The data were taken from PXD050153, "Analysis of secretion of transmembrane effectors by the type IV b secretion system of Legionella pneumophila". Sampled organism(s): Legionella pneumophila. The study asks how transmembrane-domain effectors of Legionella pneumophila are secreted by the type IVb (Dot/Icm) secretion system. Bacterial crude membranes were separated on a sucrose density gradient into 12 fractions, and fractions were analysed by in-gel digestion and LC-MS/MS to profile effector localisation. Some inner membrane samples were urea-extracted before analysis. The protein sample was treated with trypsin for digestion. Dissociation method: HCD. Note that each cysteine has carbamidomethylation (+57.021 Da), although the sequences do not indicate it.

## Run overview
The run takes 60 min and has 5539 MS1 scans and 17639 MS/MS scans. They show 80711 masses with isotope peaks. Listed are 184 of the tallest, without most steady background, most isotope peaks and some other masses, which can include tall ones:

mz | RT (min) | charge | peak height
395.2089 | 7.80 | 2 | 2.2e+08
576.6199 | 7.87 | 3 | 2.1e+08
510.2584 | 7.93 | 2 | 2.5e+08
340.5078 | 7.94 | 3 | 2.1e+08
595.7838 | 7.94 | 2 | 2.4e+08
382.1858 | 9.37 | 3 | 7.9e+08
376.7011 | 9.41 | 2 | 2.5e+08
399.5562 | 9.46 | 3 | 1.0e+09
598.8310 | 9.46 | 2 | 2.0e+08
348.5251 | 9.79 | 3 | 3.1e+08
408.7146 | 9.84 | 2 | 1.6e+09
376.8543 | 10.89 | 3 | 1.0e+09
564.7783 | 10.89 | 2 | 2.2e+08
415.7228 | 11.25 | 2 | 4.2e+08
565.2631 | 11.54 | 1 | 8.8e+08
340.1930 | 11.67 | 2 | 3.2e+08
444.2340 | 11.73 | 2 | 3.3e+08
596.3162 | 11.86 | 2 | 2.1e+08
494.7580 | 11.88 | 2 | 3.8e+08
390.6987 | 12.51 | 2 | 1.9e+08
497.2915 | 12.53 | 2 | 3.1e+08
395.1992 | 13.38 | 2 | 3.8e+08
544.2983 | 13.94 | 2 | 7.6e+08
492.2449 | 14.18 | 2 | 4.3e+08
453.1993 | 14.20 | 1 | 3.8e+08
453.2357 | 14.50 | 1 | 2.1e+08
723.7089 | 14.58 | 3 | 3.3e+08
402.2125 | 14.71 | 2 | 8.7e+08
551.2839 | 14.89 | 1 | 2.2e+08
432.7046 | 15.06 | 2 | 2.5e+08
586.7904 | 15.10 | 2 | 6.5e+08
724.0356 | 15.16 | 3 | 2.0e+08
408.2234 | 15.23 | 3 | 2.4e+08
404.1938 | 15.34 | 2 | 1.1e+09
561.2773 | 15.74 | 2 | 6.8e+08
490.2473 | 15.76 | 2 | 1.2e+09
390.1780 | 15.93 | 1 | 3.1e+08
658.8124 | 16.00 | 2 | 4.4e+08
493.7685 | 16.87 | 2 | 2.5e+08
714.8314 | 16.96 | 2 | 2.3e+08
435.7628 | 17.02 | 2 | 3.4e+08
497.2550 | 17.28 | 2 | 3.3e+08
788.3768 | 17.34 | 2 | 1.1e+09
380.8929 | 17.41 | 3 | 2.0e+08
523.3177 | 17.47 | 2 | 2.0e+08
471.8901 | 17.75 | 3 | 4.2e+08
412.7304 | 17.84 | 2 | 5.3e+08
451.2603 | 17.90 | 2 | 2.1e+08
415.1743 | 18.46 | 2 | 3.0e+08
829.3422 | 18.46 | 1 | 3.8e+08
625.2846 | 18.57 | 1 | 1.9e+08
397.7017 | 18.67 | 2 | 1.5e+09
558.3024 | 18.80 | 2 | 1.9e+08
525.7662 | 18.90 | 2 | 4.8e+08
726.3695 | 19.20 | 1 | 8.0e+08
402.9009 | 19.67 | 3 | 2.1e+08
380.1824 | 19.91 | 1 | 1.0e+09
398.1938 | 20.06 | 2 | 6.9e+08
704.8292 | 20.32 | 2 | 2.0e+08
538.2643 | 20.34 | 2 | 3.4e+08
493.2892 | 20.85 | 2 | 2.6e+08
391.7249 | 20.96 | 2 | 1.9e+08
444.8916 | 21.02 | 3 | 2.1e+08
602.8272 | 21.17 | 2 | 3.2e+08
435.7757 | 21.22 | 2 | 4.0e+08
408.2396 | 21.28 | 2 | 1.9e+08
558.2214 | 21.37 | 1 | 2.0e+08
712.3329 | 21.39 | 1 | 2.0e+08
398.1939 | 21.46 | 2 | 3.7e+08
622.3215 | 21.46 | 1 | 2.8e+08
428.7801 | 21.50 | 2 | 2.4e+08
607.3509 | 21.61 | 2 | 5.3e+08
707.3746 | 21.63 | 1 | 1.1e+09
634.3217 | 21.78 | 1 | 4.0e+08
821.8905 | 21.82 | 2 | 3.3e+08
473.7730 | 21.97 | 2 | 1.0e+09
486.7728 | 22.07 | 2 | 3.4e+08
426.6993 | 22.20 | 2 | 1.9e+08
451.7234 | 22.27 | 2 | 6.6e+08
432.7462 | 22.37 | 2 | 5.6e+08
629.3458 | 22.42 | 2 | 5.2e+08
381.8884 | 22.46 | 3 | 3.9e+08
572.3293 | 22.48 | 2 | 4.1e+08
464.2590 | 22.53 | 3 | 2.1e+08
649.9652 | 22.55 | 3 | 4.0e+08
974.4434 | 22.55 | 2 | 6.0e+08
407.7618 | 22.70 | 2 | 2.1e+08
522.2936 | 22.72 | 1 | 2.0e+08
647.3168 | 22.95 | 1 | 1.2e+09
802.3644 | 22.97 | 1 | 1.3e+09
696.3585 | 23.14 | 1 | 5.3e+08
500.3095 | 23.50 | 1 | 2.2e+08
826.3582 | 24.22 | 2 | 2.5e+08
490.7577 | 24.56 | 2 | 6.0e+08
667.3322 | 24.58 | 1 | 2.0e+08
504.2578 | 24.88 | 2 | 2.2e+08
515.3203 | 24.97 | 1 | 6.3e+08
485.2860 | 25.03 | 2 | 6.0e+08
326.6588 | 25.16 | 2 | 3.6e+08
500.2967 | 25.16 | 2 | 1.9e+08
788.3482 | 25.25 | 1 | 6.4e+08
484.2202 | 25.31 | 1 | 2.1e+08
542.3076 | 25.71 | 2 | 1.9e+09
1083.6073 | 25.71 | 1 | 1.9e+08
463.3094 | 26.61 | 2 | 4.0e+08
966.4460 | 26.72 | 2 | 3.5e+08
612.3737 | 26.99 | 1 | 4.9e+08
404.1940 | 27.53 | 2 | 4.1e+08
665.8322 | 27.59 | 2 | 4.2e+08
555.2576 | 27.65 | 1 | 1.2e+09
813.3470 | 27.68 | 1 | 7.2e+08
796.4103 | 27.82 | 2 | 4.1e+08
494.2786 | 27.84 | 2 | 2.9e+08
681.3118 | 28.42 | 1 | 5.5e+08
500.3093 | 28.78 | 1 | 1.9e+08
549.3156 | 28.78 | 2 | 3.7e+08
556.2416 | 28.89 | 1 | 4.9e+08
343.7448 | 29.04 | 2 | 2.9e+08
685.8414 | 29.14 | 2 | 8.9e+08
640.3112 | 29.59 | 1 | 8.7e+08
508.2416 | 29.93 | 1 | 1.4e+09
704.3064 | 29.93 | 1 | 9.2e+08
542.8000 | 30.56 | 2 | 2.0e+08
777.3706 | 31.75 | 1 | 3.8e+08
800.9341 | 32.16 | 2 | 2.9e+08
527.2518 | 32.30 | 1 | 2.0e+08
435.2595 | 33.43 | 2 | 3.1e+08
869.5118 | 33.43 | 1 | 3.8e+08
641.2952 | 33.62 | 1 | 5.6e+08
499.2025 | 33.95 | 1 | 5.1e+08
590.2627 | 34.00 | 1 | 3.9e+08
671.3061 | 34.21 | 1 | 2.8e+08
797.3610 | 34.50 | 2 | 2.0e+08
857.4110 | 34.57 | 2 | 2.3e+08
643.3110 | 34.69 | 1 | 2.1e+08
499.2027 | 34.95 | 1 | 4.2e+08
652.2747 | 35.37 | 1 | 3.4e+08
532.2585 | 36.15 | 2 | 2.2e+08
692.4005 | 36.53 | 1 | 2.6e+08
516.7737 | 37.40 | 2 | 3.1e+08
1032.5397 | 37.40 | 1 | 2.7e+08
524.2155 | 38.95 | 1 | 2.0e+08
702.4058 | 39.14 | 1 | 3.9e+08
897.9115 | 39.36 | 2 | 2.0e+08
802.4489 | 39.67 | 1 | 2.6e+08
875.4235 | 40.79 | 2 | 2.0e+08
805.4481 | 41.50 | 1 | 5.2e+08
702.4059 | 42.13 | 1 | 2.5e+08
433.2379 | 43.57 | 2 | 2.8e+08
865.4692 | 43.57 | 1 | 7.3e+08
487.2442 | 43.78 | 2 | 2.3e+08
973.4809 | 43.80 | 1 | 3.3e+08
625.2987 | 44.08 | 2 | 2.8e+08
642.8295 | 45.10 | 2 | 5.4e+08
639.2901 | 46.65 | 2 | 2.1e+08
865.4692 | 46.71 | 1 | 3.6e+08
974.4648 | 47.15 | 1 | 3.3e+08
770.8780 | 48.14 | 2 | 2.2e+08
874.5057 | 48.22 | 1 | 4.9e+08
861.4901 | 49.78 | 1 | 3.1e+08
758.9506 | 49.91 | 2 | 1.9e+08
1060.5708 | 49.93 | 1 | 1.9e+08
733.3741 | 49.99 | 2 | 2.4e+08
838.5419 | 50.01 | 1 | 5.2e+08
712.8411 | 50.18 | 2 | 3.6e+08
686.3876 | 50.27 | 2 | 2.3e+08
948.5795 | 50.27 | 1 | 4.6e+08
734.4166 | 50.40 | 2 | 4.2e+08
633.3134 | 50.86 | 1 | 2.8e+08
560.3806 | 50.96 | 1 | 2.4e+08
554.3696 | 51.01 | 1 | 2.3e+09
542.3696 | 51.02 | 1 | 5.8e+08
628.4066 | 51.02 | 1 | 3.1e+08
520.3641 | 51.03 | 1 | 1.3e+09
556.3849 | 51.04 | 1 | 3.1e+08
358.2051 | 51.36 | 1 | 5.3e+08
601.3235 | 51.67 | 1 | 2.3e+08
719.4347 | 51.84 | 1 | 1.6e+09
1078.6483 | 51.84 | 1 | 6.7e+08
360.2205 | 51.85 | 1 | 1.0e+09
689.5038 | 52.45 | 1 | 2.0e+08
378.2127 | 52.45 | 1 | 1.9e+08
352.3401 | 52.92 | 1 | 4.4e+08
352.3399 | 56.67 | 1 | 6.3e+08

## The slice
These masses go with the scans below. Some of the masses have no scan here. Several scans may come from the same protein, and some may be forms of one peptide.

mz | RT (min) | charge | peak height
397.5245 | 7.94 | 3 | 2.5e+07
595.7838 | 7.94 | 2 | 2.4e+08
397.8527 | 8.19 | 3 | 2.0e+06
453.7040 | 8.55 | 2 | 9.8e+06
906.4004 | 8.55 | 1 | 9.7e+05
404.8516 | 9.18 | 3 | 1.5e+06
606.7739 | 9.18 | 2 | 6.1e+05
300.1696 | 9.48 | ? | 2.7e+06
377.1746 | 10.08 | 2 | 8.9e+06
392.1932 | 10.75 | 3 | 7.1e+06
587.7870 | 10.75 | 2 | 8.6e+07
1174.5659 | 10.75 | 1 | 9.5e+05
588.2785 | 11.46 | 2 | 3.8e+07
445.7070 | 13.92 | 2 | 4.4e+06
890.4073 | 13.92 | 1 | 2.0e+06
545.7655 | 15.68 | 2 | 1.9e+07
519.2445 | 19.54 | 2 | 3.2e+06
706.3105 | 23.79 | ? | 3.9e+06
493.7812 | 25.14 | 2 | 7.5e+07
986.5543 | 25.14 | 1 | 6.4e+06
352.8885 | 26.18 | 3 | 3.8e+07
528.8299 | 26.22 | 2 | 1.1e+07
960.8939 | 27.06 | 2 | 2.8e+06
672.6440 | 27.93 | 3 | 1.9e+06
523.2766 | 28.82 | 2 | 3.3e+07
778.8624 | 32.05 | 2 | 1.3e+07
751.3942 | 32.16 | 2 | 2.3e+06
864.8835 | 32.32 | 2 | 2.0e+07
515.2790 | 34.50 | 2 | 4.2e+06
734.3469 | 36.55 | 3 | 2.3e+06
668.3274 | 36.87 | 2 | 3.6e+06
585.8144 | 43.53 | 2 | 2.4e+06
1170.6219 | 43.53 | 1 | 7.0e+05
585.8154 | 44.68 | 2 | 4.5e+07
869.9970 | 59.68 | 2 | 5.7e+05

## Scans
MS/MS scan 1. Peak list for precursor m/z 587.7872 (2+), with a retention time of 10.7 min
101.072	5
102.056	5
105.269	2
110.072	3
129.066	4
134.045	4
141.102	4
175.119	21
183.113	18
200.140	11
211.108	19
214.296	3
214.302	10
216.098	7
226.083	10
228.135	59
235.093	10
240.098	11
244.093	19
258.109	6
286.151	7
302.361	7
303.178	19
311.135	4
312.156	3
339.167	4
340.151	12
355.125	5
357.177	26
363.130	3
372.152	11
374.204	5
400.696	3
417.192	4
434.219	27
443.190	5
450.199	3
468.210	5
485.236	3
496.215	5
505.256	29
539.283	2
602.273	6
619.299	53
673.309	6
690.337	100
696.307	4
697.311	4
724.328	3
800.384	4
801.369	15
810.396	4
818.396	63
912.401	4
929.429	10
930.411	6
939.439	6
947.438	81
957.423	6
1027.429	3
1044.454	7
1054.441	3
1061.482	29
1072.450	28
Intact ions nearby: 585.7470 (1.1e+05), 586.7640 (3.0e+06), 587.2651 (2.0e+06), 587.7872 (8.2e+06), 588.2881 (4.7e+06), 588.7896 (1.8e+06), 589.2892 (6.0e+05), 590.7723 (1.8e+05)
Fragment assignments: immonium Q at 101.072, immonium E at 102.056, y1 at 175.119, a2 at 200.140, b2-NH3 at 211.108, int. NE-CO at 216.098, int. NE-H2O at 226.083, b2 at 228.135, int. EQ-H2O at 240.098, int. NE at 244.093, int. EQ at 258.109, y2-NH3 at 286.151, y2 at 303.178, b3-H2O at 339.167, b3-NH3 at 340.151, b3 at 357.177, int. NEQ at 372.152, y3-NH3 at 417.192, y3 at 434.219, int. NEQA at 443.190, b4-NH3 at 468.210, b4 at 485.236, y4 at 505.256, y5-NH3 at 602.273, y5 at 619.299, y6-NH3 at 673.309, y6 at 690.337, b7-NH3 at 724.328, y7-NH3 at 801.369, y7 at 818.396, y8-H2O at 929.429, y8-NH3 at 930.411, y8 at 947.438, y9-NH3 at 1044.454, y9 at 1061.482
Possible peptides:
#1 INEQANAMQR (0.99)

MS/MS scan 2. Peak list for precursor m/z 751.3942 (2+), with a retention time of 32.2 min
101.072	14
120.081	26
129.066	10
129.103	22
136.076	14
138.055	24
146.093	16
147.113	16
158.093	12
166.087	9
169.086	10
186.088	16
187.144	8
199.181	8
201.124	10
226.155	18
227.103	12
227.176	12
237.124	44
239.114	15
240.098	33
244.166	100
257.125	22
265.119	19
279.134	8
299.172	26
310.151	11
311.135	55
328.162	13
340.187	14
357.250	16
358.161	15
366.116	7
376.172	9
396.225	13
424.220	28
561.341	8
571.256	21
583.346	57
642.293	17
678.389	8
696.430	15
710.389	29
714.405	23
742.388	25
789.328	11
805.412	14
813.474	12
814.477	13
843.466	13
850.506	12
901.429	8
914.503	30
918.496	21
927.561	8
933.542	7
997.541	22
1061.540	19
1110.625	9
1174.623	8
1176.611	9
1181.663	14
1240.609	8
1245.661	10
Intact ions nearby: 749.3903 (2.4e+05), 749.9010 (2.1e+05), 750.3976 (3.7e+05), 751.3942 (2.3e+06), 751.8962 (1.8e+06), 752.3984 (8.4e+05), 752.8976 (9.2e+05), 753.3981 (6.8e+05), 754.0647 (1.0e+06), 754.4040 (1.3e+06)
Fragment assignments: a1 at 101.072, y1-H2O at 129.103, y1 at 147.113, y2-H2O at 226.155, int. PE at 227.103, b2-H2O at 239.114, b2-NH3 at 240.098, y2 at 244.166, b2 at 257.125, b3-H2O at 310.151, b3-NH3 at 311.135, b3 at 328.162, int. LPE at 340.187, y3 at 357.250, int. M[+15.9949]AM[+15.9949] at 366.116, b4-NH3 at 424.220, b5-NH3 at 571.256, y5 at 583.346, b6-NH3 at 642.293, y6 at 696.430, precursor-H2O²⁺ at 742.388, b7-NH3 at 789.328, y7 at 843.466, y8-CH4SO at 850.506, b8-H2O at 901.429, y8 at 914.503, y9-CH4SO at 997.541, y9 at 1061.540, y10-CH4SO at 1110.625, y10 at 1174.623, y11-CH4SO at 1181.663, b11-H2O at 1240.609, y11 at 1245.661
Possible peptides:
#1 QQALM[+15.9949]AM[+15.9949]LPELPK (0.99)

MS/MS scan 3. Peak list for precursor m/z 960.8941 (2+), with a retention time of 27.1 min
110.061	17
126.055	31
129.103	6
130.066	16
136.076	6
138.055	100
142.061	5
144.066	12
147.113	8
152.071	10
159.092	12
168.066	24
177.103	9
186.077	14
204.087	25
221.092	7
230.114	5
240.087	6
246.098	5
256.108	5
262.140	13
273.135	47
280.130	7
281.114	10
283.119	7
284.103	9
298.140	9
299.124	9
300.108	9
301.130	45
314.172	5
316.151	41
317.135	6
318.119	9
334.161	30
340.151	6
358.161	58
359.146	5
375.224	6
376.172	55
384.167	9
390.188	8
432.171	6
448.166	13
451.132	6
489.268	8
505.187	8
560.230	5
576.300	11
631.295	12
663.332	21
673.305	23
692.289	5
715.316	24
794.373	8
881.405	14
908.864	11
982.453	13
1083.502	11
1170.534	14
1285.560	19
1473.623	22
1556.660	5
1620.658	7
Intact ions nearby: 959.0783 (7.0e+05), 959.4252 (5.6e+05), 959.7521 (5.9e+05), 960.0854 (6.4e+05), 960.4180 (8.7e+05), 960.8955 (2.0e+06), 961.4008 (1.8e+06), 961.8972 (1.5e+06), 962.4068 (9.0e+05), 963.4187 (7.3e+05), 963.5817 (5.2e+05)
Fragment assignments: y1-H2O at 129.103, y1 at 147.113, immonium W at 159.092, y2 at 262.140, a2 at 273.135, b2-H2O at 283.119, b2-NH3 at 284.103, b2 at 301.130, y3 at 375.224, b3-CH4SO at 384.167, b3 at 448.166, int. M[+15.9949]GMD at 451.132, y4 at 489.268, b4 at 505.187, y5 at 576.300, y6 at 663.332, y7 at 794.373, y8 at 881.405, y9 at 982.453, y10 at 1083.502, y11 at 1170.534, y12 at 1285.560, y14 at 1473.623, y15-CH4SO at 1556.660, y15 at 1620.658
Possible peptides:
#1 NWM[+15.9949]GMDSTTSMSSNLDK (0.99)

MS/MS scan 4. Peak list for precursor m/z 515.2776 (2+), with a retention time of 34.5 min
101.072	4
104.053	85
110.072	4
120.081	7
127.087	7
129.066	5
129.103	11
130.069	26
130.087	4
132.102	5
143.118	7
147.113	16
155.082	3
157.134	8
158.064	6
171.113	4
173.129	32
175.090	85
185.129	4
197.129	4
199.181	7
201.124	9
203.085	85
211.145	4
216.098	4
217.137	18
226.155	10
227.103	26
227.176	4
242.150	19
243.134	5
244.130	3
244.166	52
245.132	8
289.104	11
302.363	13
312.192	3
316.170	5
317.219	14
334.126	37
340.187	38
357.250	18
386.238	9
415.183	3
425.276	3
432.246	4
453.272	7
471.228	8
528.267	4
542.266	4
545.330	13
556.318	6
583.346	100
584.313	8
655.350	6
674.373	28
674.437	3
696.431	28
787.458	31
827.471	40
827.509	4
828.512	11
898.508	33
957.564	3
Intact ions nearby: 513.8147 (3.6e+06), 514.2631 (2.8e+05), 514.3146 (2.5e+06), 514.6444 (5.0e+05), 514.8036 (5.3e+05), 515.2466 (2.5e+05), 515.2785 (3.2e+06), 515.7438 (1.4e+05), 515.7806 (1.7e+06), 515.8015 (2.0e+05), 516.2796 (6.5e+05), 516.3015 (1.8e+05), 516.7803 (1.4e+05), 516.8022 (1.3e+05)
Against scan 2, this peptide measures about 472.23 Da lighter. Shared peaks include scan 2's y1, y2, y3, y5 and y6.
Fragment assignments: immonium M at 104.053, y1-H2O at 129.103, y1-NH3 at 130.087, y1 at 147.113, a2 at 175.090, b2 at 203.085, int. LP at 211.145, int. ML-CO at 217.137, y2-H2O at 226.155, int. PE at 227.103, int. EL at 243.134, y2 at 244.166, int. ML at 245.132, int. AML at 316.170, b3 at 334.126, int. LPE at 340.187, y3 at 357.250, int. LPEL at 453.272, int. MLPE at 471.228, y5 at 583.346, y6 at 696.431, y7 at 827.471, y8 at 898.508
Possible peptides:
#1 MAMLPELPK (0.99)

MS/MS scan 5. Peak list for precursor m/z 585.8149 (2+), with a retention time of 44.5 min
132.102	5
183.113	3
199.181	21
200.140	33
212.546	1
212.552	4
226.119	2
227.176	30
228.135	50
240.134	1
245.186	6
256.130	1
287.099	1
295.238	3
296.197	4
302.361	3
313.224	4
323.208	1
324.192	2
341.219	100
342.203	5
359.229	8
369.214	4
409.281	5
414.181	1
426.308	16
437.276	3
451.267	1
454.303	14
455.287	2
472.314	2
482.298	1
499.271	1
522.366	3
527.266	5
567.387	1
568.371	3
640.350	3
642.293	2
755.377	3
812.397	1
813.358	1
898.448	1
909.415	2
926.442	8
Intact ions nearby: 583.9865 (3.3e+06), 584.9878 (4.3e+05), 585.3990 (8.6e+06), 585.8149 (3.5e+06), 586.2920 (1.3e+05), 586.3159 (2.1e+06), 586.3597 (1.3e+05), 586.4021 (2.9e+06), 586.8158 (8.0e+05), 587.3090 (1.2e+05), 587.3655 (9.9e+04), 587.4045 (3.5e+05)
Fragment assignments: y1 at 132.102, y2-H2O at 227.176, y2 at 245.186, y3-H2O at 341.219, y3-NH3 at 342.203, y3 at 359.229, a5 at 499.271, b5 at 527.266, b6 at 640.350, b7 at 755.377, b8 at 812.397, a9 at 898.448, b9-NH3 at 909.415, b9 at 926.442
Possible peptides:
#1 LPQGMIDGNLL (0.90)

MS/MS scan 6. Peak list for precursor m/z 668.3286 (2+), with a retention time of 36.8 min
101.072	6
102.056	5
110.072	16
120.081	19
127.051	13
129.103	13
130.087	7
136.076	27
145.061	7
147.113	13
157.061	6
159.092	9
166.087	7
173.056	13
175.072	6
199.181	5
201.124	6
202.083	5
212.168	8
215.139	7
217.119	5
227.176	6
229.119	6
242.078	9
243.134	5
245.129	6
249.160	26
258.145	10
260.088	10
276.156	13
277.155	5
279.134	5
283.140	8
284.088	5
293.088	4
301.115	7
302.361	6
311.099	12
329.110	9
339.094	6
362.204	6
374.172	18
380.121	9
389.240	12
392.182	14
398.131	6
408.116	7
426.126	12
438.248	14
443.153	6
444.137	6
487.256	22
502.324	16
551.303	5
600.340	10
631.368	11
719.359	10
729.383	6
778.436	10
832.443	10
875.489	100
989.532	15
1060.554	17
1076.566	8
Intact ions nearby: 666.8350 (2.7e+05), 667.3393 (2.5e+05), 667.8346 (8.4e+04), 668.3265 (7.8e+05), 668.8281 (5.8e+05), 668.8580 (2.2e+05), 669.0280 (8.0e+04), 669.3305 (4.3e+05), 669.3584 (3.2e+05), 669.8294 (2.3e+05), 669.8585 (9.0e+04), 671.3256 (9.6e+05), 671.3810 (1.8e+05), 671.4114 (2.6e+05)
Fragment assignments: immonium E at 102.056, immonium F at 120.081, y1-H2O at 129.103, y1-NH3 at 130.087, a2 at 145.061, y1 at 147.113, int. SS-H2O at 157.061, b2 at 173.056, int. SS at 175.072, int. LI-CO at 199.181, int. SN at 202.083, int. EL-CO at 215.139, int. LI at 227.176, b3-H2O at 242.078, int. EL at 243.134, int. PF at 245.129, y2-H2O at 258.145, b3 at 260.088, y2 at 276.156, b4-H2O at 329.110, int. PFE at 374.172, y3 at 389.240, y7²⁺ at 438.248, b5-H2O at 443.153, b5-NH3 at 444.137, int. PFEL at 487.256, y4 at 502.324, int. PFELI at 600.340, y5 at 631.368, int. PFELIQ[+0.9840] at 729.383, y6 at 778.436, y7 at 875.489, y8 at 989.532, y9 at 1076.566
Possible peptides:
#1 GDSSNPFELIQ[+0.9840]K (0.99)

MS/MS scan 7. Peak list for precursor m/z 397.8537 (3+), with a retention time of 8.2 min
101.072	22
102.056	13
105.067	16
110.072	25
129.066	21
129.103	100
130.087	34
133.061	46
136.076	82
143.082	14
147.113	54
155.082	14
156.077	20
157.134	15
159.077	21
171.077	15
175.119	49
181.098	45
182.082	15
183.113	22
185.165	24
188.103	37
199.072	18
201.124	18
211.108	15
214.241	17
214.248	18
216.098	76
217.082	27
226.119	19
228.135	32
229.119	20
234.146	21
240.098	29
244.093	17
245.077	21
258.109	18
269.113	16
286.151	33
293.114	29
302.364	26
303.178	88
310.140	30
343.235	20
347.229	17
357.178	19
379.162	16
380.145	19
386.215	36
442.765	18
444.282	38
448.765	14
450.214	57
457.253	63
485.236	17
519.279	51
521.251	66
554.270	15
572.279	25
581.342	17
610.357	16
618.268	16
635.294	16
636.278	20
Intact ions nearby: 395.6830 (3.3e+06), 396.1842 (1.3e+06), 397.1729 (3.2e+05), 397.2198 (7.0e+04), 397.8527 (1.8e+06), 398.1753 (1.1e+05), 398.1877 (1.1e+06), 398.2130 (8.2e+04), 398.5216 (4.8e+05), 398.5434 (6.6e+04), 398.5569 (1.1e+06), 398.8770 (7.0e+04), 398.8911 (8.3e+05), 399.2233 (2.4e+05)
Fragment assignments: immonium Q at 101.072, immonium E at 102.056, y1 at 175.119, b2-NH3 at 211.108, b2 at 228.135, int. AN[+0.9840]A at 258.109, y2-NH3 at 286.151, y2 at 303.178, b3 at 357.178, y3-CH4SO at 386.215, y3 at 450.214, y4-CH4SO at 457.253, b4 at 485.236, y4 at 521.251, y5-CH4SO at 572.279, y5 at 636.278
Possible peptides:
#1 INEQAN[+0.9840]AM[+15.9949]QR (0.50)
#2 INEQ[+0.9840]ANAM[+15.9949]QR (0.45)

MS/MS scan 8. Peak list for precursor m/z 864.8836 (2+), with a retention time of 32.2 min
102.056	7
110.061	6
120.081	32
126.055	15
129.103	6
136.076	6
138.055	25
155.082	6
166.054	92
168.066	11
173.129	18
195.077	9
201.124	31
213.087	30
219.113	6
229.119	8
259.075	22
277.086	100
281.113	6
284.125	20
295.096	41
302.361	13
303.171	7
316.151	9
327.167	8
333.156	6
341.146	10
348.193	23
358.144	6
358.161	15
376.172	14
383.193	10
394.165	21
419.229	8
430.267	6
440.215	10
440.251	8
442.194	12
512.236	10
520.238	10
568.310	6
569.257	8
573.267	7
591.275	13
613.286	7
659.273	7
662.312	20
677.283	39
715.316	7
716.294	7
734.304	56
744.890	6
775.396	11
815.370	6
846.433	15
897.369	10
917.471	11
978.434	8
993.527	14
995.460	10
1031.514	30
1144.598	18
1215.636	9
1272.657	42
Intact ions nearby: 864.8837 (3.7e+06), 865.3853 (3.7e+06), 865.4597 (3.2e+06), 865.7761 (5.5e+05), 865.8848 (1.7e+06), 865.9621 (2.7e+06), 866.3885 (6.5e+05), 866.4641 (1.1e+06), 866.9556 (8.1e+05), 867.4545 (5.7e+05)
Fragment assignments: immonium E at 102.056, immonium F at 120.081, immonium Y at 136.076, int. GP at 155.082, y1 at 166.054, a2 at 173.129, b2 at 201.124, int. FA at 219.113, int. EV at 229.119, y2-H2O at 277.086, int. PGE at 284.125, y2 at 295.096, int. FAN at 333.156, int. GPGE at 341.146, b3 at 348.193, int. EVE at 358.161, int. PGEV at 383.193, y3 at 394.165, b4 at 419.229, int. PGEVE at 512.236, b6-NH3 at 573.267, y6-CH4SO at 613.286, y6-H2O at 659.273, y6 at 677.283, y7-H2O at 716.294, y7 at 734.304, b8-NH3 at 815.370, y8 at 897.369, b9-NH3 at 978.434, b9 at 995.460
Possible peptides:
#1 SLFANGQNYGPGEVEM[+15.9949] (0.99)

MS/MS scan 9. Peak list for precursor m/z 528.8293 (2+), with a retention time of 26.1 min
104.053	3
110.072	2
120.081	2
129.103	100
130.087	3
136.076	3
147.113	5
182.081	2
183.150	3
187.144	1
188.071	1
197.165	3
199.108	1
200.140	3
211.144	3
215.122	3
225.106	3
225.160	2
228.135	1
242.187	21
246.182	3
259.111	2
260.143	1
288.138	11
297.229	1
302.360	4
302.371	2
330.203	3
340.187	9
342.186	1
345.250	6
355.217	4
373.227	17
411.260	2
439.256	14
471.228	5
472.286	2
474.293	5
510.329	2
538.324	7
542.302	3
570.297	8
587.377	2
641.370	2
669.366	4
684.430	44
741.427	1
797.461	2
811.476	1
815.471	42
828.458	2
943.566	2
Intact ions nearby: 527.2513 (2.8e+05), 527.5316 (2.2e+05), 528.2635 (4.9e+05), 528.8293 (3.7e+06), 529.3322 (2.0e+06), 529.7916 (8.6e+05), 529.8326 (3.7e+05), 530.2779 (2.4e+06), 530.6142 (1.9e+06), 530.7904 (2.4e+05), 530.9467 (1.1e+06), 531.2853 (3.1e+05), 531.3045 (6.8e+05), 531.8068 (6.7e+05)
Fragment assignments: immonium M at 104.053, y1-H2O at 129.103, y1-NH3 at 130.087, y1 at 147.113, int. PI-CO at 183.150, int. PI at 211.144, b2-NH3 at 225.160, b2 at 242.187, y2 at 246.182, int. KM at 260.143, int. PIE at 340.187, int. MPI at 342.186, y3 at 345.250, b3-H2O at 355.217, b3 at 373.227, int. PIEV at 439.256, int. MPIE at 471.228, y8²⁺ at 472.286, y4 at 474.293, int. PIEVV at 538.324, y5 at 587.377, y6 at 684.430, y7-H2O at 797.461, b7 at 811.476, y7 at 815.471, y8 at 943.566
Possible peptides:
#1 LKMPIEVVK (0.99)

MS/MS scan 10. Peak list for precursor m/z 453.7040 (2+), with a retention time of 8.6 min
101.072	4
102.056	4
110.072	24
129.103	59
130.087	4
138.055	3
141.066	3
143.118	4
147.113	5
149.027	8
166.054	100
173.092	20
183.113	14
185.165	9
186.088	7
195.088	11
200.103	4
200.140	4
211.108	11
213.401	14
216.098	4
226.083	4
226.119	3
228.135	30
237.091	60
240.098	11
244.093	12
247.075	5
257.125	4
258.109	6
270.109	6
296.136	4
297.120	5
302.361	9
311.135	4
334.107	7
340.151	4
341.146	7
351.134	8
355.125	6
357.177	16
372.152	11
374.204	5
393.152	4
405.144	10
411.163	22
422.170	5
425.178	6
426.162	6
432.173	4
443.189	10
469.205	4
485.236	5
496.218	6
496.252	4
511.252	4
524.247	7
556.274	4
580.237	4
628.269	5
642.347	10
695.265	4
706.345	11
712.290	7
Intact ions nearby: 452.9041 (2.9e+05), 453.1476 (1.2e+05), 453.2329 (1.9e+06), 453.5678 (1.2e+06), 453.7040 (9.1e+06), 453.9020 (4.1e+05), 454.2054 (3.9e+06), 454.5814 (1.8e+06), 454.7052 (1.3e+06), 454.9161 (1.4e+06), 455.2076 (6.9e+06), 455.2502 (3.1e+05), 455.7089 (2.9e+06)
Relative to scan 1, the neutral mass is about 268.17 Da lighter. The peaks in common include that scan's b2, b3 and b4. Shifted by that mass: that scan's y3 to 166.054 (y1 here), y4 to 237.091 (y2 here), y5 to 351.134 (y3 here), y6 to 422.170 (y4 here).
Fragment assignments: immonium Q at 101.072, immonium E at 102.056, y1 at 166.054, y2-CH4SO at 173.092, a2 at 200.140, b2-NH3 at 211.108, b2 at 228.135, y2 at 237.091, int. ANA at 257.125, y3-NH3 at 334.107, b3-NH3 at 340.151, y3 at 351.134, b3 at 357.177, int. NEQ at 372.152, y4-NH3 at 405.144, y4 at 422.170, int. NEQA at 443.189, b4 at 485.236, b5 at 556.274
Possible peptides:
#1 INEQANAM[+15.9949] (0.99)

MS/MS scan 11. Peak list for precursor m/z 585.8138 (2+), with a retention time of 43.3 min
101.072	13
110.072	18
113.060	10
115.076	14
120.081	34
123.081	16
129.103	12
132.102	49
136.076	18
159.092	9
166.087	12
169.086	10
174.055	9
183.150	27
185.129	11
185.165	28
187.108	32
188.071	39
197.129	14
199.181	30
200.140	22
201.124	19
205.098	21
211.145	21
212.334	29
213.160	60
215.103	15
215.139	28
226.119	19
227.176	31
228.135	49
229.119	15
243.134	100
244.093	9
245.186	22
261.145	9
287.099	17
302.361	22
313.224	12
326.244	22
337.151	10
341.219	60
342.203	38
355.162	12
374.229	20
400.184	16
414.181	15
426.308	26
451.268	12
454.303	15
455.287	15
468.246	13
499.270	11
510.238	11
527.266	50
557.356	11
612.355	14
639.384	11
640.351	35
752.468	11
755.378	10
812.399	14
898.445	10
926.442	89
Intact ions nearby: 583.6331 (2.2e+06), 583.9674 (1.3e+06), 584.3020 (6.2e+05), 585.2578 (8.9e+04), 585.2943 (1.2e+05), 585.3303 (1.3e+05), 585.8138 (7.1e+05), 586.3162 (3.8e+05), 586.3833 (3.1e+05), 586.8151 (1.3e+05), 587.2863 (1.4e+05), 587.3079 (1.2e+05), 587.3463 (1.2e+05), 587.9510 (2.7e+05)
The same precursor as scan 5. Shared peaks include that scan's b5, b6, b7, b8, b9, y1 and y2.
Fragment assignments: immonium Q at 101.072, y1 at 132.102, a2 at 183.150, b2 at 211.145, y2-H2O at 227.176, y2 at 245.186, int. DGN at 287.099, y3-H2O at 341.219, y3-NH3 at 342.203, int. IDGN at 400.184, int. PQGM at 414.181, a5 at 499.270, b5-NH3 at 510.238, b5 at 527.266, a6 at 612.355, b6 at 640.351, b7 at 755.378, b8 at 812.399, a9 at 898.445, b9 at 926.442
Possible peptides:
#1 LPQGMIDGNLL (0.99)

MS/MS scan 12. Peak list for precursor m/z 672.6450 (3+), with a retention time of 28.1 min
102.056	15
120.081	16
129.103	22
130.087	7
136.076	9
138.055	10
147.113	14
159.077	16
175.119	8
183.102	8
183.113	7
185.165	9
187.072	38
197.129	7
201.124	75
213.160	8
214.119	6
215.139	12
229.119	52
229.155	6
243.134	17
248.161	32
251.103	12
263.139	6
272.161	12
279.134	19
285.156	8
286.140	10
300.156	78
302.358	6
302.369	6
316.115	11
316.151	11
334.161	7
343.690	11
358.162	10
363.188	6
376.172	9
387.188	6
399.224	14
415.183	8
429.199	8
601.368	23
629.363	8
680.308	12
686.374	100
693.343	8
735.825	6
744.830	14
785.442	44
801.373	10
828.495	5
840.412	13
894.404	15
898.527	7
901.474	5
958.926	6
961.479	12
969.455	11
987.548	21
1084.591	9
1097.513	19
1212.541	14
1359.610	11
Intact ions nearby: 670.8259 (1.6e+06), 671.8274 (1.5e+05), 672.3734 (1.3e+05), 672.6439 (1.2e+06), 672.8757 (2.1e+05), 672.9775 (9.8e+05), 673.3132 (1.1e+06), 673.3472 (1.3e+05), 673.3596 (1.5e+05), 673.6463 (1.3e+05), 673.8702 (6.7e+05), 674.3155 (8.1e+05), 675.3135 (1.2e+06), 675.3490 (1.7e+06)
Fragment assignments: immonium E at 102.056, immonium F at 120.081, y1-H2O at 129.103, y1-NH3 at 130.087, y1 at 147.113, a2 at 201.124, b2 at 229.119, y2 at 248.161, b3 at 286.140, int. GEI at 300.156, int. EGE at 316.115, y3 at 363.188, a4 at 387.188, b4 at 415.183, int. EGEI at 429.199, y12²⁺ at 680.308, y6 at 693.343, y13-H2O²⁺ at 735.825, y13²⁺ at 744.830, y14²⁺ at 801.373, y7 at 840.412, y16²⁺ at 894.404, y17²⁺ at 958.926, y8 at 969.455, y10 at 1097.513, y11 at 1212.541, y12 at 1359.610
Possible peptides:
#1 VEGEIEFDGAEFSKDDTK (0.99)

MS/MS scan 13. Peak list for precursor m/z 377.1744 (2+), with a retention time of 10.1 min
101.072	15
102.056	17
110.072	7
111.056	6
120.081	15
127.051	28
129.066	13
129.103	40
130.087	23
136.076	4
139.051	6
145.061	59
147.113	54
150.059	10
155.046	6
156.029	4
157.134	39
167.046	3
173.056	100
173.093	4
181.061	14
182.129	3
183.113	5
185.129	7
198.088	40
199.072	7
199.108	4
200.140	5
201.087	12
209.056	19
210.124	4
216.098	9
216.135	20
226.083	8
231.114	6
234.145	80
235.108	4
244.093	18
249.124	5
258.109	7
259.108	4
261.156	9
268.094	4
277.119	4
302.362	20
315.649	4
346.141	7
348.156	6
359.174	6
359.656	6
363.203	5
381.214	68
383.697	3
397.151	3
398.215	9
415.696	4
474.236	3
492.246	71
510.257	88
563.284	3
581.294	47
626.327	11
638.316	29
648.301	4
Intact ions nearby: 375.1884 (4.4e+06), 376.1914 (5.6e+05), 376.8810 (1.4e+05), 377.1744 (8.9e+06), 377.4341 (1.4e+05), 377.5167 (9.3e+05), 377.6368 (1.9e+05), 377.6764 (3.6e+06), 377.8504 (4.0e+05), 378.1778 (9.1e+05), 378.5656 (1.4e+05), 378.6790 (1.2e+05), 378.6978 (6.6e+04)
Fragment assignments: int. GA-CO at 101.072, immonium E at 102.056, immonium F at 120.081, int. GA at 129.066, y1-H2O at 129.103, y1-NH3 at 130.087, a2 at 145.061, y1 at 147.113, b2-H2O at 155.046, b2 at 173.056, int. AE-CO at 173.093, int. AE at 201.087, a3 at 216.098, y2-H2O at 216.135, b3-H2O at 226.083, y2 at 234.145, int. FS at 235.108, b3 at 244.093, int. EF-CO at 249.124, int. GAE at 258.109, int. EF-H2O at 259.108, int. EF at 277.119, int. AEF at 348.156, y3-H2O at 363.203, y3 at 381.214, y4-H2O at 492.246, y4 at 510.257, y5-H2O at 563.284, y5 at 581.294, y6 at 638.316
Possible peptides:
#1 DGAEFSK (0.99)

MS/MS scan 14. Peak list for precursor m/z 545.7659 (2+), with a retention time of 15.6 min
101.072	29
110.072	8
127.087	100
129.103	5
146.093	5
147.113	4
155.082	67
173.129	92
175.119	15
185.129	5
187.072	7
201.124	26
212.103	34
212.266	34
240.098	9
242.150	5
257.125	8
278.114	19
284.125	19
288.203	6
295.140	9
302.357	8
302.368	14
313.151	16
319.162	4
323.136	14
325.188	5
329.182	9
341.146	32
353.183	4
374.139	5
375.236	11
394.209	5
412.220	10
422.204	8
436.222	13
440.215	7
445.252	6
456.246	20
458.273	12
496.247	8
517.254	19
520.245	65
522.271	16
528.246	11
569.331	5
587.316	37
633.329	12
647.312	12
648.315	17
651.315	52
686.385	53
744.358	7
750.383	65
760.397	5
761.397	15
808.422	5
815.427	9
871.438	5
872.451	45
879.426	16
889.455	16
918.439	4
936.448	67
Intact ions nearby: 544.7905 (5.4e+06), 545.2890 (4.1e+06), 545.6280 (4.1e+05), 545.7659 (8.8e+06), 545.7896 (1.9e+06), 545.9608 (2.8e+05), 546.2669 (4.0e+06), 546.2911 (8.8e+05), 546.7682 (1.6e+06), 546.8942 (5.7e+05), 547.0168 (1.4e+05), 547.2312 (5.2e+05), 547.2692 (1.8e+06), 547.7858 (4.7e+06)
Fragment assignments: a2 at 127.087, b2 at 155.082, int. SL-CO at 173.129, y1 at 175.119, int. GE at 187.072, int. SL at 201.124, b3 at 212.103, int. PGE at 284.125, y2 at 288.203, a4 at 313.151, b4-H2O at 323.136, b4 at 341.146, y3 at 375.236, a5 at 412.220, b5-H2O at 422.204, b5 at 440.215, y4-CH4SO at 458.273, y9²⁺ at 517.254, y4 at 522.271, y5-CH4SO at 587.316, y5 at 651.315, y6-CH4SO at 686.385, y6 at 750.383, y7-CH4SO at 815.427, y8-CH4SO at 872.451, y7 at 879.426, y8-H2O at 918.439, y8 at 936.448
Possible peptides:
#1 GPGEVEM[+15.9949]SLR (0.99)

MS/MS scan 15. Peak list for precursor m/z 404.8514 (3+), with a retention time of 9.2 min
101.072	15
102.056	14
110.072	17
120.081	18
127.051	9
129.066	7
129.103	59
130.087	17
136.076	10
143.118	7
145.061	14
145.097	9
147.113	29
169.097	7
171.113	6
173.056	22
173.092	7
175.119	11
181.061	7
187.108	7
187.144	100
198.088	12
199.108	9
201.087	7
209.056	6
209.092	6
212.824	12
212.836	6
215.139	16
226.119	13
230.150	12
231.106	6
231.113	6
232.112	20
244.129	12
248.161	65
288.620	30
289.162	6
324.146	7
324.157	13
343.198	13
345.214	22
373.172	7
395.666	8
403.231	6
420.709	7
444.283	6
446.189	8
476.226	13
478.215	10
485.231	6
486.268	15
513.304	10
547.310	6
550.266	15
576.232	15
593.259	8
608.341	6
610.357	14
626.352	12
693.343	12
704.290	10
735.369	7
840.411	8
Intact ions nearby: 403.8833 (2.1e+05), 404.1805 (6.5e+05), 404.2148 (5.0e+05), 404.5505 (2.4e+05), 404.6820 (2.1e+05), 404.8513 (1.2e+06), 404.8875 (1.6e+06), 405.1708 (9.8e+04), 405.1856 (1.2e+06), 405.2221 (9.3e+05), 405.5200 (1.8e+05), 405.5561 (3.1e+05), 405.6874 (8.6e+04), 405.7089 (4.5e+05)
Against scan 13, the neutral mass is about 459.20 Da heavier. Recurring here: scan 13's b2 and y1. Shifted by that mass: scan 13's y2 to 693.343 (y6 here), y3 to 840.411 (y7 here).
Fragment assignments: immonium E at 102.056, immonium F at 120.081, y1-H2O at 129.103, y1-NH3 at 130.087, a2 at 145.061, y1 at 147.113, b2 at 173.056, y3-H2O²⁺ at 173.092, y2-H2O at 230.150, y2 at 248.161, y7²⁺ at 420.709, int. SKDD at 446.189, y8-H2O²⁺ at 476.226, y4 at 478.215, y8²⁺ at 485.231, y6 at 693.343, y7 at 840.411
Possible peptides:
#1 DGAEFSKDDTK (0.99)

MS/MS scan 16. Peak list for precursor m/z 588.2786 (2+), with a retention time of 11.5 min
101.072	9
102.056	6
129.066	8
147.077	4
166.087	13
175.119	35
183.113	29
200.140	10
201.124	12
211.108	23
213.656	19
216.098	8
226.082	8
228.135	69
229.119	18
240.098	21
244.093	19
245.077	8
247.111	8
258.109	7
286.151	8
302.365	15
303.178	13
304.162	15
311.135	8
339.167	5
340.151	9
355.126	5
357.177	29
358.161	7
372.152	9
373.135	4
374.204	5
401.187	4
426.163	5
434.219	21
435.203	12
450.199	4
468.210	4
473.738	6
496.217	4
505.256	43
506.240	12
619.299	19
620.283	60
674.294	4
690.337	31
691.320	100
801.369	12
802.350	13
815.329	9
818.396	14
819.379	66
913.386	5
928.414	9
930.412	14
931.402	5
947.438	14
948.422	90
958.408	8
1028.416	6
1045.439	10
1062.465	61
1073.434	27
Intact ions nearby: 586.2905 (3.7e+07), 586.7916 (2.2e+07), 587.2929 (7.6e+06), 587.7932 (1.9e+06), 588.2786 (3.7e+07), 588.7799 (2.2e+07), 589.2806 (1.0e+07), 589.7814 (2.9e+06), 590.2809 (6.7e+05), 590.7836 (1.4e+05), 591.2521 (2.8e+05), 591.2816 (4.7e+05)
Compared with scan 1, the neutral mass is about 0.98 Da heavier. Recurring here: that scan's b2, b3, y1, y2, y3 and y4. Moved by the same mass: scan 1's y5 to 620.283, y6 to 691.320, y7 to 819.379, y8 to 948.422, y9 to 1062.465.
Fragment assignments: immonium Q at 101.072, immonium E at 102.056, y1 at 175.119, a2 at 200.140, b2-NH3 at 211.108, int. NE-CO at 216.098, int. NE-H2O at 226.082, b2 at 228.135, int. EQ-H2O at 240.098, int. NE at 244.093, int. EQ at 258.109, y2-NH3 at 286.151, y2 at 303.178, b3-H2O at 339.167, b3-NH3 at 340.151, b3 at 357.177, int. NEQ at 372.152, y3 at 434.219, b4-NH3 at 468.210, y4 at 505.256, y5 at 620.283, y6-NH3 at 674.294, y6 at 691.320, y7-NH3 at 802.350, y7 at 819.379, y8-H2O at 930.412, y8-NH3 at 931.402, y8 at 948.422, y9-NH3 at 1045.439, y9 at 1062.465
Possible peptides:
#1 INEQAN[+0.9840]AMQR (0.70)
#2 INEQANAMQ[+0.9840]R (0.25)

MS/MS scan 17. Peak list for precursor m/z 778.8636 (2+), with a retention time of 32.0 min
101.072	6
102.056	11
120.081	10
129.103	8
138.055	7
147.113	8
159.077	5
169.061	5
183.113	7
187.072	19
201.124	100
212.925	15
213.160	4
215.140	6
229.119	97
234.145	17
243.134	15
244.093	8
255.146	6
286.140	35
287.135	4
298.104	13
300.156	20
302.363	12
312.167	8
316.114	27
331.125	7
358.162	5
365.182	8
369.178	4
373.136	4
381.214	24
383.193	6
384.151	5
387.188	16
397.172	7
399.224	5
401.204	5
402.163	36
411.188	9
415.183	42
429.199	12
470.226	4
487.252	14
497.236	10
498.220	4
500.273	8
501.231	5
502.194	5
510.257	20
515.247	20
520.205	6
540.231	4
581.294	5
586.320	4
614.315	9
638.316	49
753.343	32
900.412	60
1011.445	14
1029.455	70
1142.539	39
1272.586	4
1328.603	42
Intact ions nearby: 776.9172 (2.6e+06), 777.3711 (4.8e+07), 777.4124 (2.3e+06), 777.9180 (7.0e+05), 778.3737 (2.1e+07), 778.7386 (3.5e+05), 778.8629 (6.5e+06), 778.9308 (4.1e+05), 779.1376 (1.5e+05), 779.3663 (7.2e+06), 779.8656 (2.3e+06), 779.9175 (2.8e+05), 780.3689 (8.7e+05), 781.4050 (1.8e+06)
Compared with scan 12, this peptide measures about 459.20 Da lighter. The peaks in common include that scan's b2, b3, b4 and y1. Moved by the same mass: that scan's y6 to 234.145 (y2 here), y7 to 381.214 (y3 here), y8 to 510.257 (y4 here), y10 to 638.316 (y6 here), y11 to 753.343 (y7 here).
Fragment assignments: immonium E at 102.056, immonium F at 120.081, y1-H2O at 129.103, y1 at 147.113, int. EG-CO at 159.077, int. EG-H2O at 169.061, int. EG at 187.072, a2 at 201.124, int. EI-CO at 215.140, b2 at 229.119, y2 at 234.145, int. EI at 243.134, int. DGA at 244.093, b3 at 286.140, int. EGE-H2O at 298.104, int. GEI at 300.156, int. EGE at 316.114, int. DGAE at 373.136, y3 at 381.214, a4 at 387.188, b4-H2O at 397.172, b4 at 415.183, int. EGEI at 429.199, y4 at 510.257, y5 at 581.294, y6 at 638.316, y7 at 753.343, y8 at 900.412, y9-H2O at 1011.445, y9 at 1029.455, y10 at 1142.539, y12 at 1328.603
Possible peptides:
#1 VEGEIEFDGAEFSK (0.99)

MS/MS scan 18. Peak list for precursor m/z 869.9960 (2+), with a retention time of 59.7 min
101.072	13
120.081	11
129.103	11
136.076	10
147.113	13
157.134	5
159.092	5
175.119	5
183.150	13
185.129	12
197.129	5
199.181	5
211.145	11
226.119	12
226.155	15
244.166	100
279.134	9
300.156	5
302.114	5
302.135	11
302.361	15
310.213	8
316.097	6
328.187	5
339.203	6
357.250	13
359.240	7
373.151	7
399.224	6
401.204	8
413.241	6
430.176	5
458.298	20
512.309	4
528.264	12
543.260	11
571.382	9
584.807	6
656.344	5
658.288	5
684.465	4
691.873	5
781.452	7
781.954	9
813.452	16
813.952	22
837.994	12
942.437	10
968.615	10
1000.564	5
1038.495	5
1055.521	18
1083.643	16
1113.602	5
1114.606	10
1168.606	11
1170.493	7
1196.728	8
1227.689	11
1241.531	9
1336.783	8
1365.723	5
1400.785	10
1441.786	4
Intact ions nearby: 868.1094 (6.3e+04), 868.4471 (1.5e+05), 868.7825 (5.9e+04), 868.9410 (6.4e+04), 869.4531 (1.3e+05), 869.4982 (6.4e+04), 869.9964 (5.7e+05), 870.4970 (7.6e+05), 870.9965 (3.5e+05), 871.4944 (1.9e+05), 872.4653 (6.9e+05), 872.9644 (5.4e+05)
Fragment assignments: immonium Q at 101.072, y1-H2O at 129.103, y1 at 147.113, a2 at 183.150, b2 at 211.145, int. PQ at 226.119, y2-H2O at 226.155, y2 at 244.166, b3 at 339.203, y3 at 357.250, int. PQGM[+15.9949] at 430.176, y4 at 458.298, b5 at 543.260, y5 at 571.382, b6 at 656.344, int. PQGM[+15.9949]ID at 658.288, y6 at 684.465, y15-CH4SO²⁺ at 781.452, y15-CH4SO²⁺ iso1 at 781.954, y15²⁺ at 813.452, y15²⁺ iso1 at 813.952, precursor-CH4SO²⁺ at 837.994, b9 at 942.437, y9 at 968.615, b10-NH3 at 1038.495, b10 at 1055.521, y10 at 1083.643, b11 at 1168.606, y11 at 1196.728, y13-CH4SO at 1336.783, b13-NH3 at 1365.723, y13 at 1400.785
Possible peptides:
#1 LPQGM[+15.9949]IDGNLLITLPK (0.99)

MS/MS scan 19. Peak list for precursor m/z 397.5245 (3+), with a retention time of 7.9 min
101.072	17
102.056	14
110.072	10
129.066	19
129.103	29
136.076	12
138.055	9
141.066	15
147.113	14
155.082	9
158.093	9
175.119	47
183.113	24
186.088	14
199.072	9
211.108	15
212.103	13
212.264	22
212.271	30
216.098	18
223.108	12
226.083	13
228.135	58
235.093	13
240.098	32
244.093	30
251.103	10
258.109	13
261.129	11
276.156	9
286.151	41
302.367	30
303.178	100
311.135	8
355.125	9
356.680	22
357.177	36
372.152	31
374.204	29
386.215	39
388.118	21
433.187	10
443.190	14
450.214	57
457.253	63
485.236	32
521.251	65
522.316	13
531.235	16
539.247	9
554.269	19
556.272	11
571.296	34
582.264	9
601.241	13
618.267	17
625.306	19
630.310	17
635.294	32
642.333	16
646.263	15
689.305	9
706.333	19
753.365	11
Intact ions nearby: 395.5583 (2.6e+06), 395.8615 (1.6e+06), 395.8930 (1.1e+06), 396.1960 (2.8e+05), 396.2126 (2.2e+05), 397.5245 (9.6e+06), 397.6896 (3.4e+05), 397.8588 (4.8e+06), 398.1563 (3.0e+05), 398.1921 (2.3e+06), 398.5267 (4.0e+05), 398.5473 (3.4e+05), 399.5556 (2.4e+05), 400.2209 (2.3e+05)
Relative to scan 1, the neutral mass is about 15.99 Da heavier. Shared peaks include that scan's b2, b3, b4, y1 and y2. Shifted by that mass: scan 1's y3 to 450.214, y4 to 521.251, y5 to 635.294, y6 to 706.333.
Fragment assignments: immonium Q at 101.072, immonium E at 102.056, y1-NH3 at 158.093, y1 at 175.119, int. AN at 186.088, b2-NH3 at 211.108, int. NE-CO at 216.098, int. NE-H2O at 226.083, b2 at 228.135, int. EQ-H2O at 240.098, int. NE at 244.093, int. EQ at 258.109, y4²⁺ at 261.129, y2-NH3 at 286.151, y2 at 303.178, b3 at 357.177, int. NEQ at 372.152, y3-CH4SO at 386.215, y3-NH3 at 433.187, int. NEQA at 443.190, y3 at 450.214, y4-CH4SO at 457.253, b4 at 485.236, y4 at 521.251, y9²⁺ at 539.247, b5 at 556.272, y5-CH4SO at 571.296, y5-NH3 at 618.267, y5 at 635.294, y6-CH4SO at 642.333, y6-NH3 at 689.305, y6 at 706.333
Possible peptides:
#1 INEQANAM[+15.9949]QR (0.99)

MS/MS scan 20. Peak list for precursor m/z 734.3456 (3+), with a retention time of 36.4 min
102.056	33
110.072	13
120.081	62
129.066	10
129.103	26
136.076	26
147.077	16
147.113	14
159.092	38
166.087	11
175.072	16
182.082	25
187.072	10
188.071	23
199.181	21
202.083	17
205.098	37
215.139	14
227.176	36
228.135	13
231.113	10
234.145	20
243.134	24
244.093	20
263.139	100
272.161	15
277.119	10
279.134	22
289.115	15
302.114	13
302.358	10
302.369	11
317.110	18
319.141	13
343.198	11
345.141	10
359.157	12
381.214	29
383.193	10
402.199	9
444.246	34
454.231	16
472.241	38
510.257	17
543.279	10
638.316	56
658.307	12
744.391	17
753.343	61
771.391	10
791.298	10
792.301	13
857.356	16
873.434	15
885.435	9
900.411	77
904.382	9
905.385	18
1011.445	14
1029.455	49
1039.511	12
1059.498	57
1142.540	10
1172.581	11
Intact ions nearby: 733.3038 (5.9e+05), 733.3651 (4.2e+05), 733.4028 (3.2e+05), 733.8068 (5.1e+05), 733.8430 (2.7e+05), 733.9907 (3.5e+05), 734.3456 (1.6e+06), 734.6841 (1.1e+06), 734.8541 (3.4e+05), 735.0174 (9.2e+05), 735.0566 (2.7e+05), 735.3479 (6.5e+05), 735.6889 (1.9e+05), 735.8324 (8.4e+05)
Against scan 17, the neutral mass is about 644.30 Da heavier. The peaks in common include that scan's y2, y3, y4, y6, y7, y8, y9 and y10. Shifted by that mass: scan 17's b2 to 873.434 (b8 here), b4 to 1059.498 (b10 here).
Fragment assignments: immonium E at 102.056, immonium F at 120.081, y1-H2O at 129.103, a2 at 147.077, y1 at 147.113, b2 at 175.072, y2 at 234.145, int. DGA at 244.093, b3 at 289.115, int. DKV at 343.198, y3 at 381.214, b4 at 402.199, int. DKVE at 472.241, y4 at 510.257, y6 at 638.316, b7 at 744.391, y7 at 753.343, b8 at 873.434, y8 at 900.411, y9-H2O at 1011.445, y9 at 1029.455, b10 at 1059.498, y10 at 1142.540, b11 at 1172.581
Possible peptides:
#1 SSNLDKVEGEIEFDGAEFSK (0.99)

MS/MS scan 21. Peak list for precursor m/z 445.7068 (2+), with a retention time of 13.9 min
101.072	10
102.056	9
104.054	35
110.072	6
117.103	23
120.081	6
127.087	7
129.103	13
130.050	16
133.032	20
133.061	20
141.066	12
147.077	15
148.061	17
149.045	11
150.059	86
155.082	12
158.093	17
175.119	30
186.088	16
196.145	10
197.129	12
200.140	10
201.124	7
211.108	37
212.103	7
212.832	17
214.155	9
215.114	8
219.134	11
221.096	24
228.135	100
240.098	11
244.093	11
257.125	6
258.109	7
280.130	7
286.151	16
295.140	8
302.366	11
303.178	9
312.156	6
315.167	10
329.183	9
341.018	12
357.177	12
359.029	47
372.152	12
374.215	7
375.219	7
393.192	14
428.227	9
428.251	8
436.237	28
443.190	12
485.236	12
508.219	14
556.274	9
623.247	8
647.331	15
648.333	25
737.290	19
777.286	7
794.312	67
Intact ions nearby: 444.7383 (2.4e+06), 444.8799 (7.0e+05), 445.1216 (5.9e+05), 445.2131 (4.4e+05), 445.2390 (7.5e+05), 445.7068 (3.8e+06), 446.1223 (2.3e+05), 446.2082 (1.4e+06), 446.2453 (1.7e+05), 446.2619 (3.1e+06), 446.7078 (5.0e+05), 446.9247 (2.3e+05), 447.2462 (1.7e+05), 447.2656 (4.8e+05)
Relative to scan 10, the neutral mass is about 15.99 Da lighter. Recurring here: scan 10's b2, b3, b4 and b5. Shifted by that mass: scan 10's y1 to 150.059, y2 to 221.096.
Fragment assignments: immonium Q at 101.072, immonium E at 102.056, immonium M at 104.054, y1 at 150.059, a2 at 200.140, b2-NH3 at 211.108, y2 at 221.096, b2 at 228.135, int. ANA at 257.125, a3 at 329.183, b3 at 357.177, int. NEQ at 372.152, int. NEQA at 443.190, b4 at 485.236, b5 at 556.274
Possible peptides:
#1 INEQANAM (0.99)

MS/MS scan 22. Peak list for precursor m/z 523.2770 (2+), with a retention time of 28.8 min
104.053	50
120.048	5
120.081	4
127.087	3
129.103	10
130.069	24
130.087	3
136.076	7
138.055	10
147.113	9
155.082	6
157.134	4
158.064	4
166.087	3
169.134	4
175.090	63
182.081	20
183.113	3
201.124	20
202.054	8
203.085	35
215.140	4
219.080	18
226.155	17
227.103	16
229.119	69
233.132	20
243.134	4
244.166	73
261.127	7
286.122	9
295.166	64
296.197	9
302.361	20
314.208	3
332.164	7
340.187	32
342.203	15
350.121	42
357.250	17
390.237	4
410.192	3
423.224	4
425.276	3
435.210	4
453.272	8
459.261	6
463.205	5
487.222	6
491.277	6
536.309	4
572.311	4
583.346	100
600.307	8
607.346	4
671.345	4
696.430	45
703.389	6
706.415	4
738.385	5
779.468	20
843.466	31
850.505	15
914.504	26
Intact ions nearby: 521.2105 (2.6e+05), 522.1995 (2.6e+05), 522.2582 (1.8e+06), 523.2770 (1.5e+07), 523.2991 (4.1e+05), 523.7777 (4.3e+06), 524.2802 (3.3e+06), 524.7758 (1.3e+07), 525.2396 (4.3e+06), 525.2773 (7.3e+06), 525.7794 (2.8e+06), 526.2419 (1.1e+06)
Compared with scan 4, this peptide measures about 16.00 Da heavier. Shared peaks include scan 4's b2, y1, y2, y3, y5 and y6. Shifted by that mass: that scan's b3 to 350.121, y7 to 843.466, y8 to 914.504.
Fragment assignments: immonium M at 104.053, y1-H2O at 129.103, y1-NH3 at 130.087, y1 at 147.113, a2 at 175.090, b2 at 203.085, int. EL-CO at 215.140, int. AM[+15.9949] at 219.080, y2-H2O at 226.155, int. PE at 227.103, int. M[+15.9949]L-CO at 233.132, int. EL at 243.134, y2 at 244.166, int. M[+15.9949]L at 261.127, b3-CH4SO at 286.122, int. AM[+15.9949]L at 332.164, int. LPE at 340.187, b3 at 350.121, y3 at 357.250, a4 at 435.210, int. LPEL at 453.272, b4 at 463.205, int. M[+15.9949]LPE at 487.222, precursor-CH4SO²⁺ at 491.277, y5 at 583.346, y6 at 696.430, b7-CH4SO at 738.385, y7-CH4SO at 779.468, y7 at 843.466, y8-CH4SO at 850.505, y8 at 914.504
Possible peptides:
#1 MAM[+15.9949]LPELPK (0.99)

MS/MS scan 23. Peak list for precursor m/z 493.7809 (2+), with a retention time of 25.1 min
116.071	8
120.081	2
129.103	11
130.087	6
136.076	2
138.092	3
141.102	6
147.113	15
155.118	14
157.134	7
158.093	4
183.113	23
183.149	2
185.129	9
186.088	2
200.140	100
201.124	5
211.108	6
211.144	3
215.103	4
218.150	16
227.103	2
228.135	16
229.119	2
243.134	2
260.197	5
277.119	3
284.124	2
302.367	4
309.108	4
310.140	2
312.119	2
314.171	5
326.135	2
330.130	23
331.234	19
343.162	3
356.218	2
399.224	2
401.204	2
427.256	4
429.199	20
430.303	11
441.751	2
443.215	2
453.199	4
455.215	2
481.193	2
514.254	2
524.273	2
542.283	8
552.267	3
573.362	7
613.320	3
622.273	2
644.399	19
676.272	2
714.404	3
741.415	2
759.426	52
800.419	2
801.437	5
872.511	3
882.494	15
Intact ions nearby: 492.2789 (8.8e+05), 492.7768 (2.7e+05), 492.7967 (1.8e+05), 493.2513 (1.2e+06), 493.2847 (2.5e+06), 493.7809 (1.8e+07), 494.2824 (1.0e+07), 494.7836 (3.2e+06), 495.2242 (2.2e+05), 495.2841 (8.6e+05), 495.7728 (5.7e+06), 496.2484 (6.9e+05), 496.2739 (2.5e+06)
Fragment assignments: y1-H2O at 129.103, y1-NH3 at 130.087, y1 at 147.113, int. LA-CO at 157.134, int. LA at 185.129, a2 at 200.140, y2-NH3 at 201.124, b2-NH3 at 211.108, int. AE[+14.0157] at 215.103, y2 at 218.150, b2 at 228.135, int. LD at 229.119, int. E[+14.0157]V at 243.134, int. DAE[+14.0157]-H2O at 312.119, int. AE[+14.0157]V at 314.171, b3-NH3 at 326.135, int. DAE[+14.0157] at 330.130, y3 at 331.234, b3 at 343.162, int. E[+14.0157]VL at 356.218, int. AE[+14.0157]VL at 427.256, int. DAE[+14.0157]V at 429.199, y4 at 430.303, int. LDAE[+14.0157] at 443.215, y5 at 573.362, y6 at 644.399, y7-H2O at 741.415, y7 at 759.426, y8 at 872.511
Possible peptides:
#1 NLDAE[+14.0157]VLAK (0.90)

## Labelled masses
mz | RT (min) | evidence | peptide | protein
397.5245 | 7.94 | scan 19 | INEQANAM[+15.9949]QR | DUF945 domain-containing protein (A0AAN5T1A0)
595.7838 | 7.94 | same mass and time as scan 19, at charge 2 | INEQANAM[+15.9949]QR | DUF945 domain-containing protein (A0AAN5T1A0)
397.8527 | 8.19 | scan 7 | INEQAN[+0.9840]AM[+15.9949]QR (site uncertain) | DUF945 domain-containing protein (A0AAN5T1A0)
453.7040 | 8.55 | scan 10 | INEQANAM[+15.9949] | DUF945 domain-containing protein (A0AAN5T1A0)
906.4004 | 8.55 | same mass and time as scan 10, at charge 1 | INEQANAM[+15.9949] | DUF945 domain-containing protein (A0AAN5T1A0)
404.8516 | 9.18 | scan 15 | DGAEFSKDDTK | DUF945 domain-containing protein (A0AAN5T1A0)
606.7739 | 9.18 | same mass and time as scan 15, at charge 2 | DGAEFSKDDTK | DUF945 domain-containing protein (A0AAN5T1A0)
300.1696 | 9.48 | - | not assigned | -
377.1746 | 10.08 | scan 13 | DGAEFSK | DUF945 domain-containing protein (A0AAN5T1A0)
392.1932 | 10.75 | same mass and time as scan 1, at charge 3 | INEQANAMQR | DUF945 domain-containing protein (A0AAN5T1A0)
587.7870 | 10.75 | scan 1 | INEQANAMQR | DUF945 domain-containing protein (A0AAN5T1A0)
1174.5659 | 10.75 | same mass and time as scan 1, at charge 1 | INEQANAMQR | DUF945 domain-containing protein (A0AAN5T1A0)
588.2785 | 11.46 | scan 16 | INEQAN[+0.9840]AMQR (site uncertain) | DUF945 domain-containing protein (A0AAN5T1A0)
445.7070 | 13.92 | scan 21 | INEQANAM | DUF945 domain-containing protein (A0AAN5T1A0)
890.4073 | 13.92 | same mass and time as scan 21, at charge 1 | INEQANAM | DUF945 domain-containing protein (A0AAN5T1A0)
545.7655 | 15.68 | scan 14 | GPGEVEM[+15.9949]SLR | DUF945 domain-containing protein (A0AAN5T1A0)
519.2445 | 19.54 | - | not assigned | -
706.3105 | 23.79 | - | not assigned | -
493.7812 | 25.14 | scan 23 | NLDAE[+14.0157]VLAK | DUF945 domain-containing protein (A0AAN5T1A0)
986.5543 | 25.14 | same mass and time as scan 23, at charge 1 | NLDAE[+14.0157]VLAK | DUF945 domain-containing protein (A0AAN5T1A0)
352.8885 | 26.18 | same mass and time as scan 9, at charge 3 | LKMPIEVVK | DUF945 domain-containing protein (A0AAN5T1A0)
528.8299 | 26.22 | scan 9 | LKMPIEVVK | DUF945 domain-containing protein (A0AAN5T1A0)
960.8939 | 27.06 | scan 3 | NWM[+15.9949]GMDSTTSMSSNLDK | DUF945 domain-containing protein (A0AAN5T1A0)
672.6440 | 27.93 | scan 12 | VEGEIEFDGAEFSKDDTK | DUF945 domain-containing protein (A0AAN5T1A0)
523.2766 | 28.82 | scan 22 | MAM[+15.9949]LPELPK | DUF945 domain-containing protein (A0AAN5T1A0)
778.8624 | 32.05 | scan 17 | VEGEIEFDGAEFSK | DUF945 domain-containing protein (A0AAN5T1A0)
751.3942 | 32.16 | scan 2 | QQALM[+15.9949]AM[+15.9949]LPELPK | DUF945 domain-containing protein (A0AAN5T1A0)
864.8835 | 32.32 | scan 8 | SLFANGQNYGPGEVEM[+15.9949] | DUF945 domain-containing protein (A0AAN5T1A0)
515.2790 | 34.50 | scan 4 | MAMLPELPK | DUF945 domain-containing protein (A0AAN5T1A0)
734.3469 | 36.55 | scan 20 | SSNLDKVEGEIEFDGAEFSK | DUF945 domain-containing protein (A0AAN5T1A0)
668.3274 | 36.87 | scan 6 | GDSSNPFELIQ[+0.9840]K | DUF945 domain-containing protein (A0AAN5T1A0)
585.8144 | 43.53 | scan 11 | LPQGMIDGNLL | DUF945 domain-containing protein (A0AAN5T1A0)
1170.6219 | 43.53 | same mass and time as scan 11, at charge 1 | LPQGMIDGNLL | DUF945 domain-containing protein (A0AAN5T1A0)
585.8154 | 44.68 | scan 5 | LPQGMIDGNLL | DUF945 domain-containing protein (A0AAN5T1A0)
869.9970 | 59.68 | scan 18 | LPQGM[+15.9949]IDGNLLITLPK | DUF945 domain-containing protein (A0AAN5T1A0)

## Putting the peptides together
- Scans 1, 2, 3, 4, 5, 6, 7, 8, 9, 10, 11, 12, 13, 14, 15, 16, 17, 18, 19, 20, 21, 22 and 23: 17 peptides of DUF945 domain-containing protein (JBJ86_08235, A0AAN5T1A0). These scans cover residues 183-217, 286-323, 330-342, 359-386 and 393-401 of its 494 residues.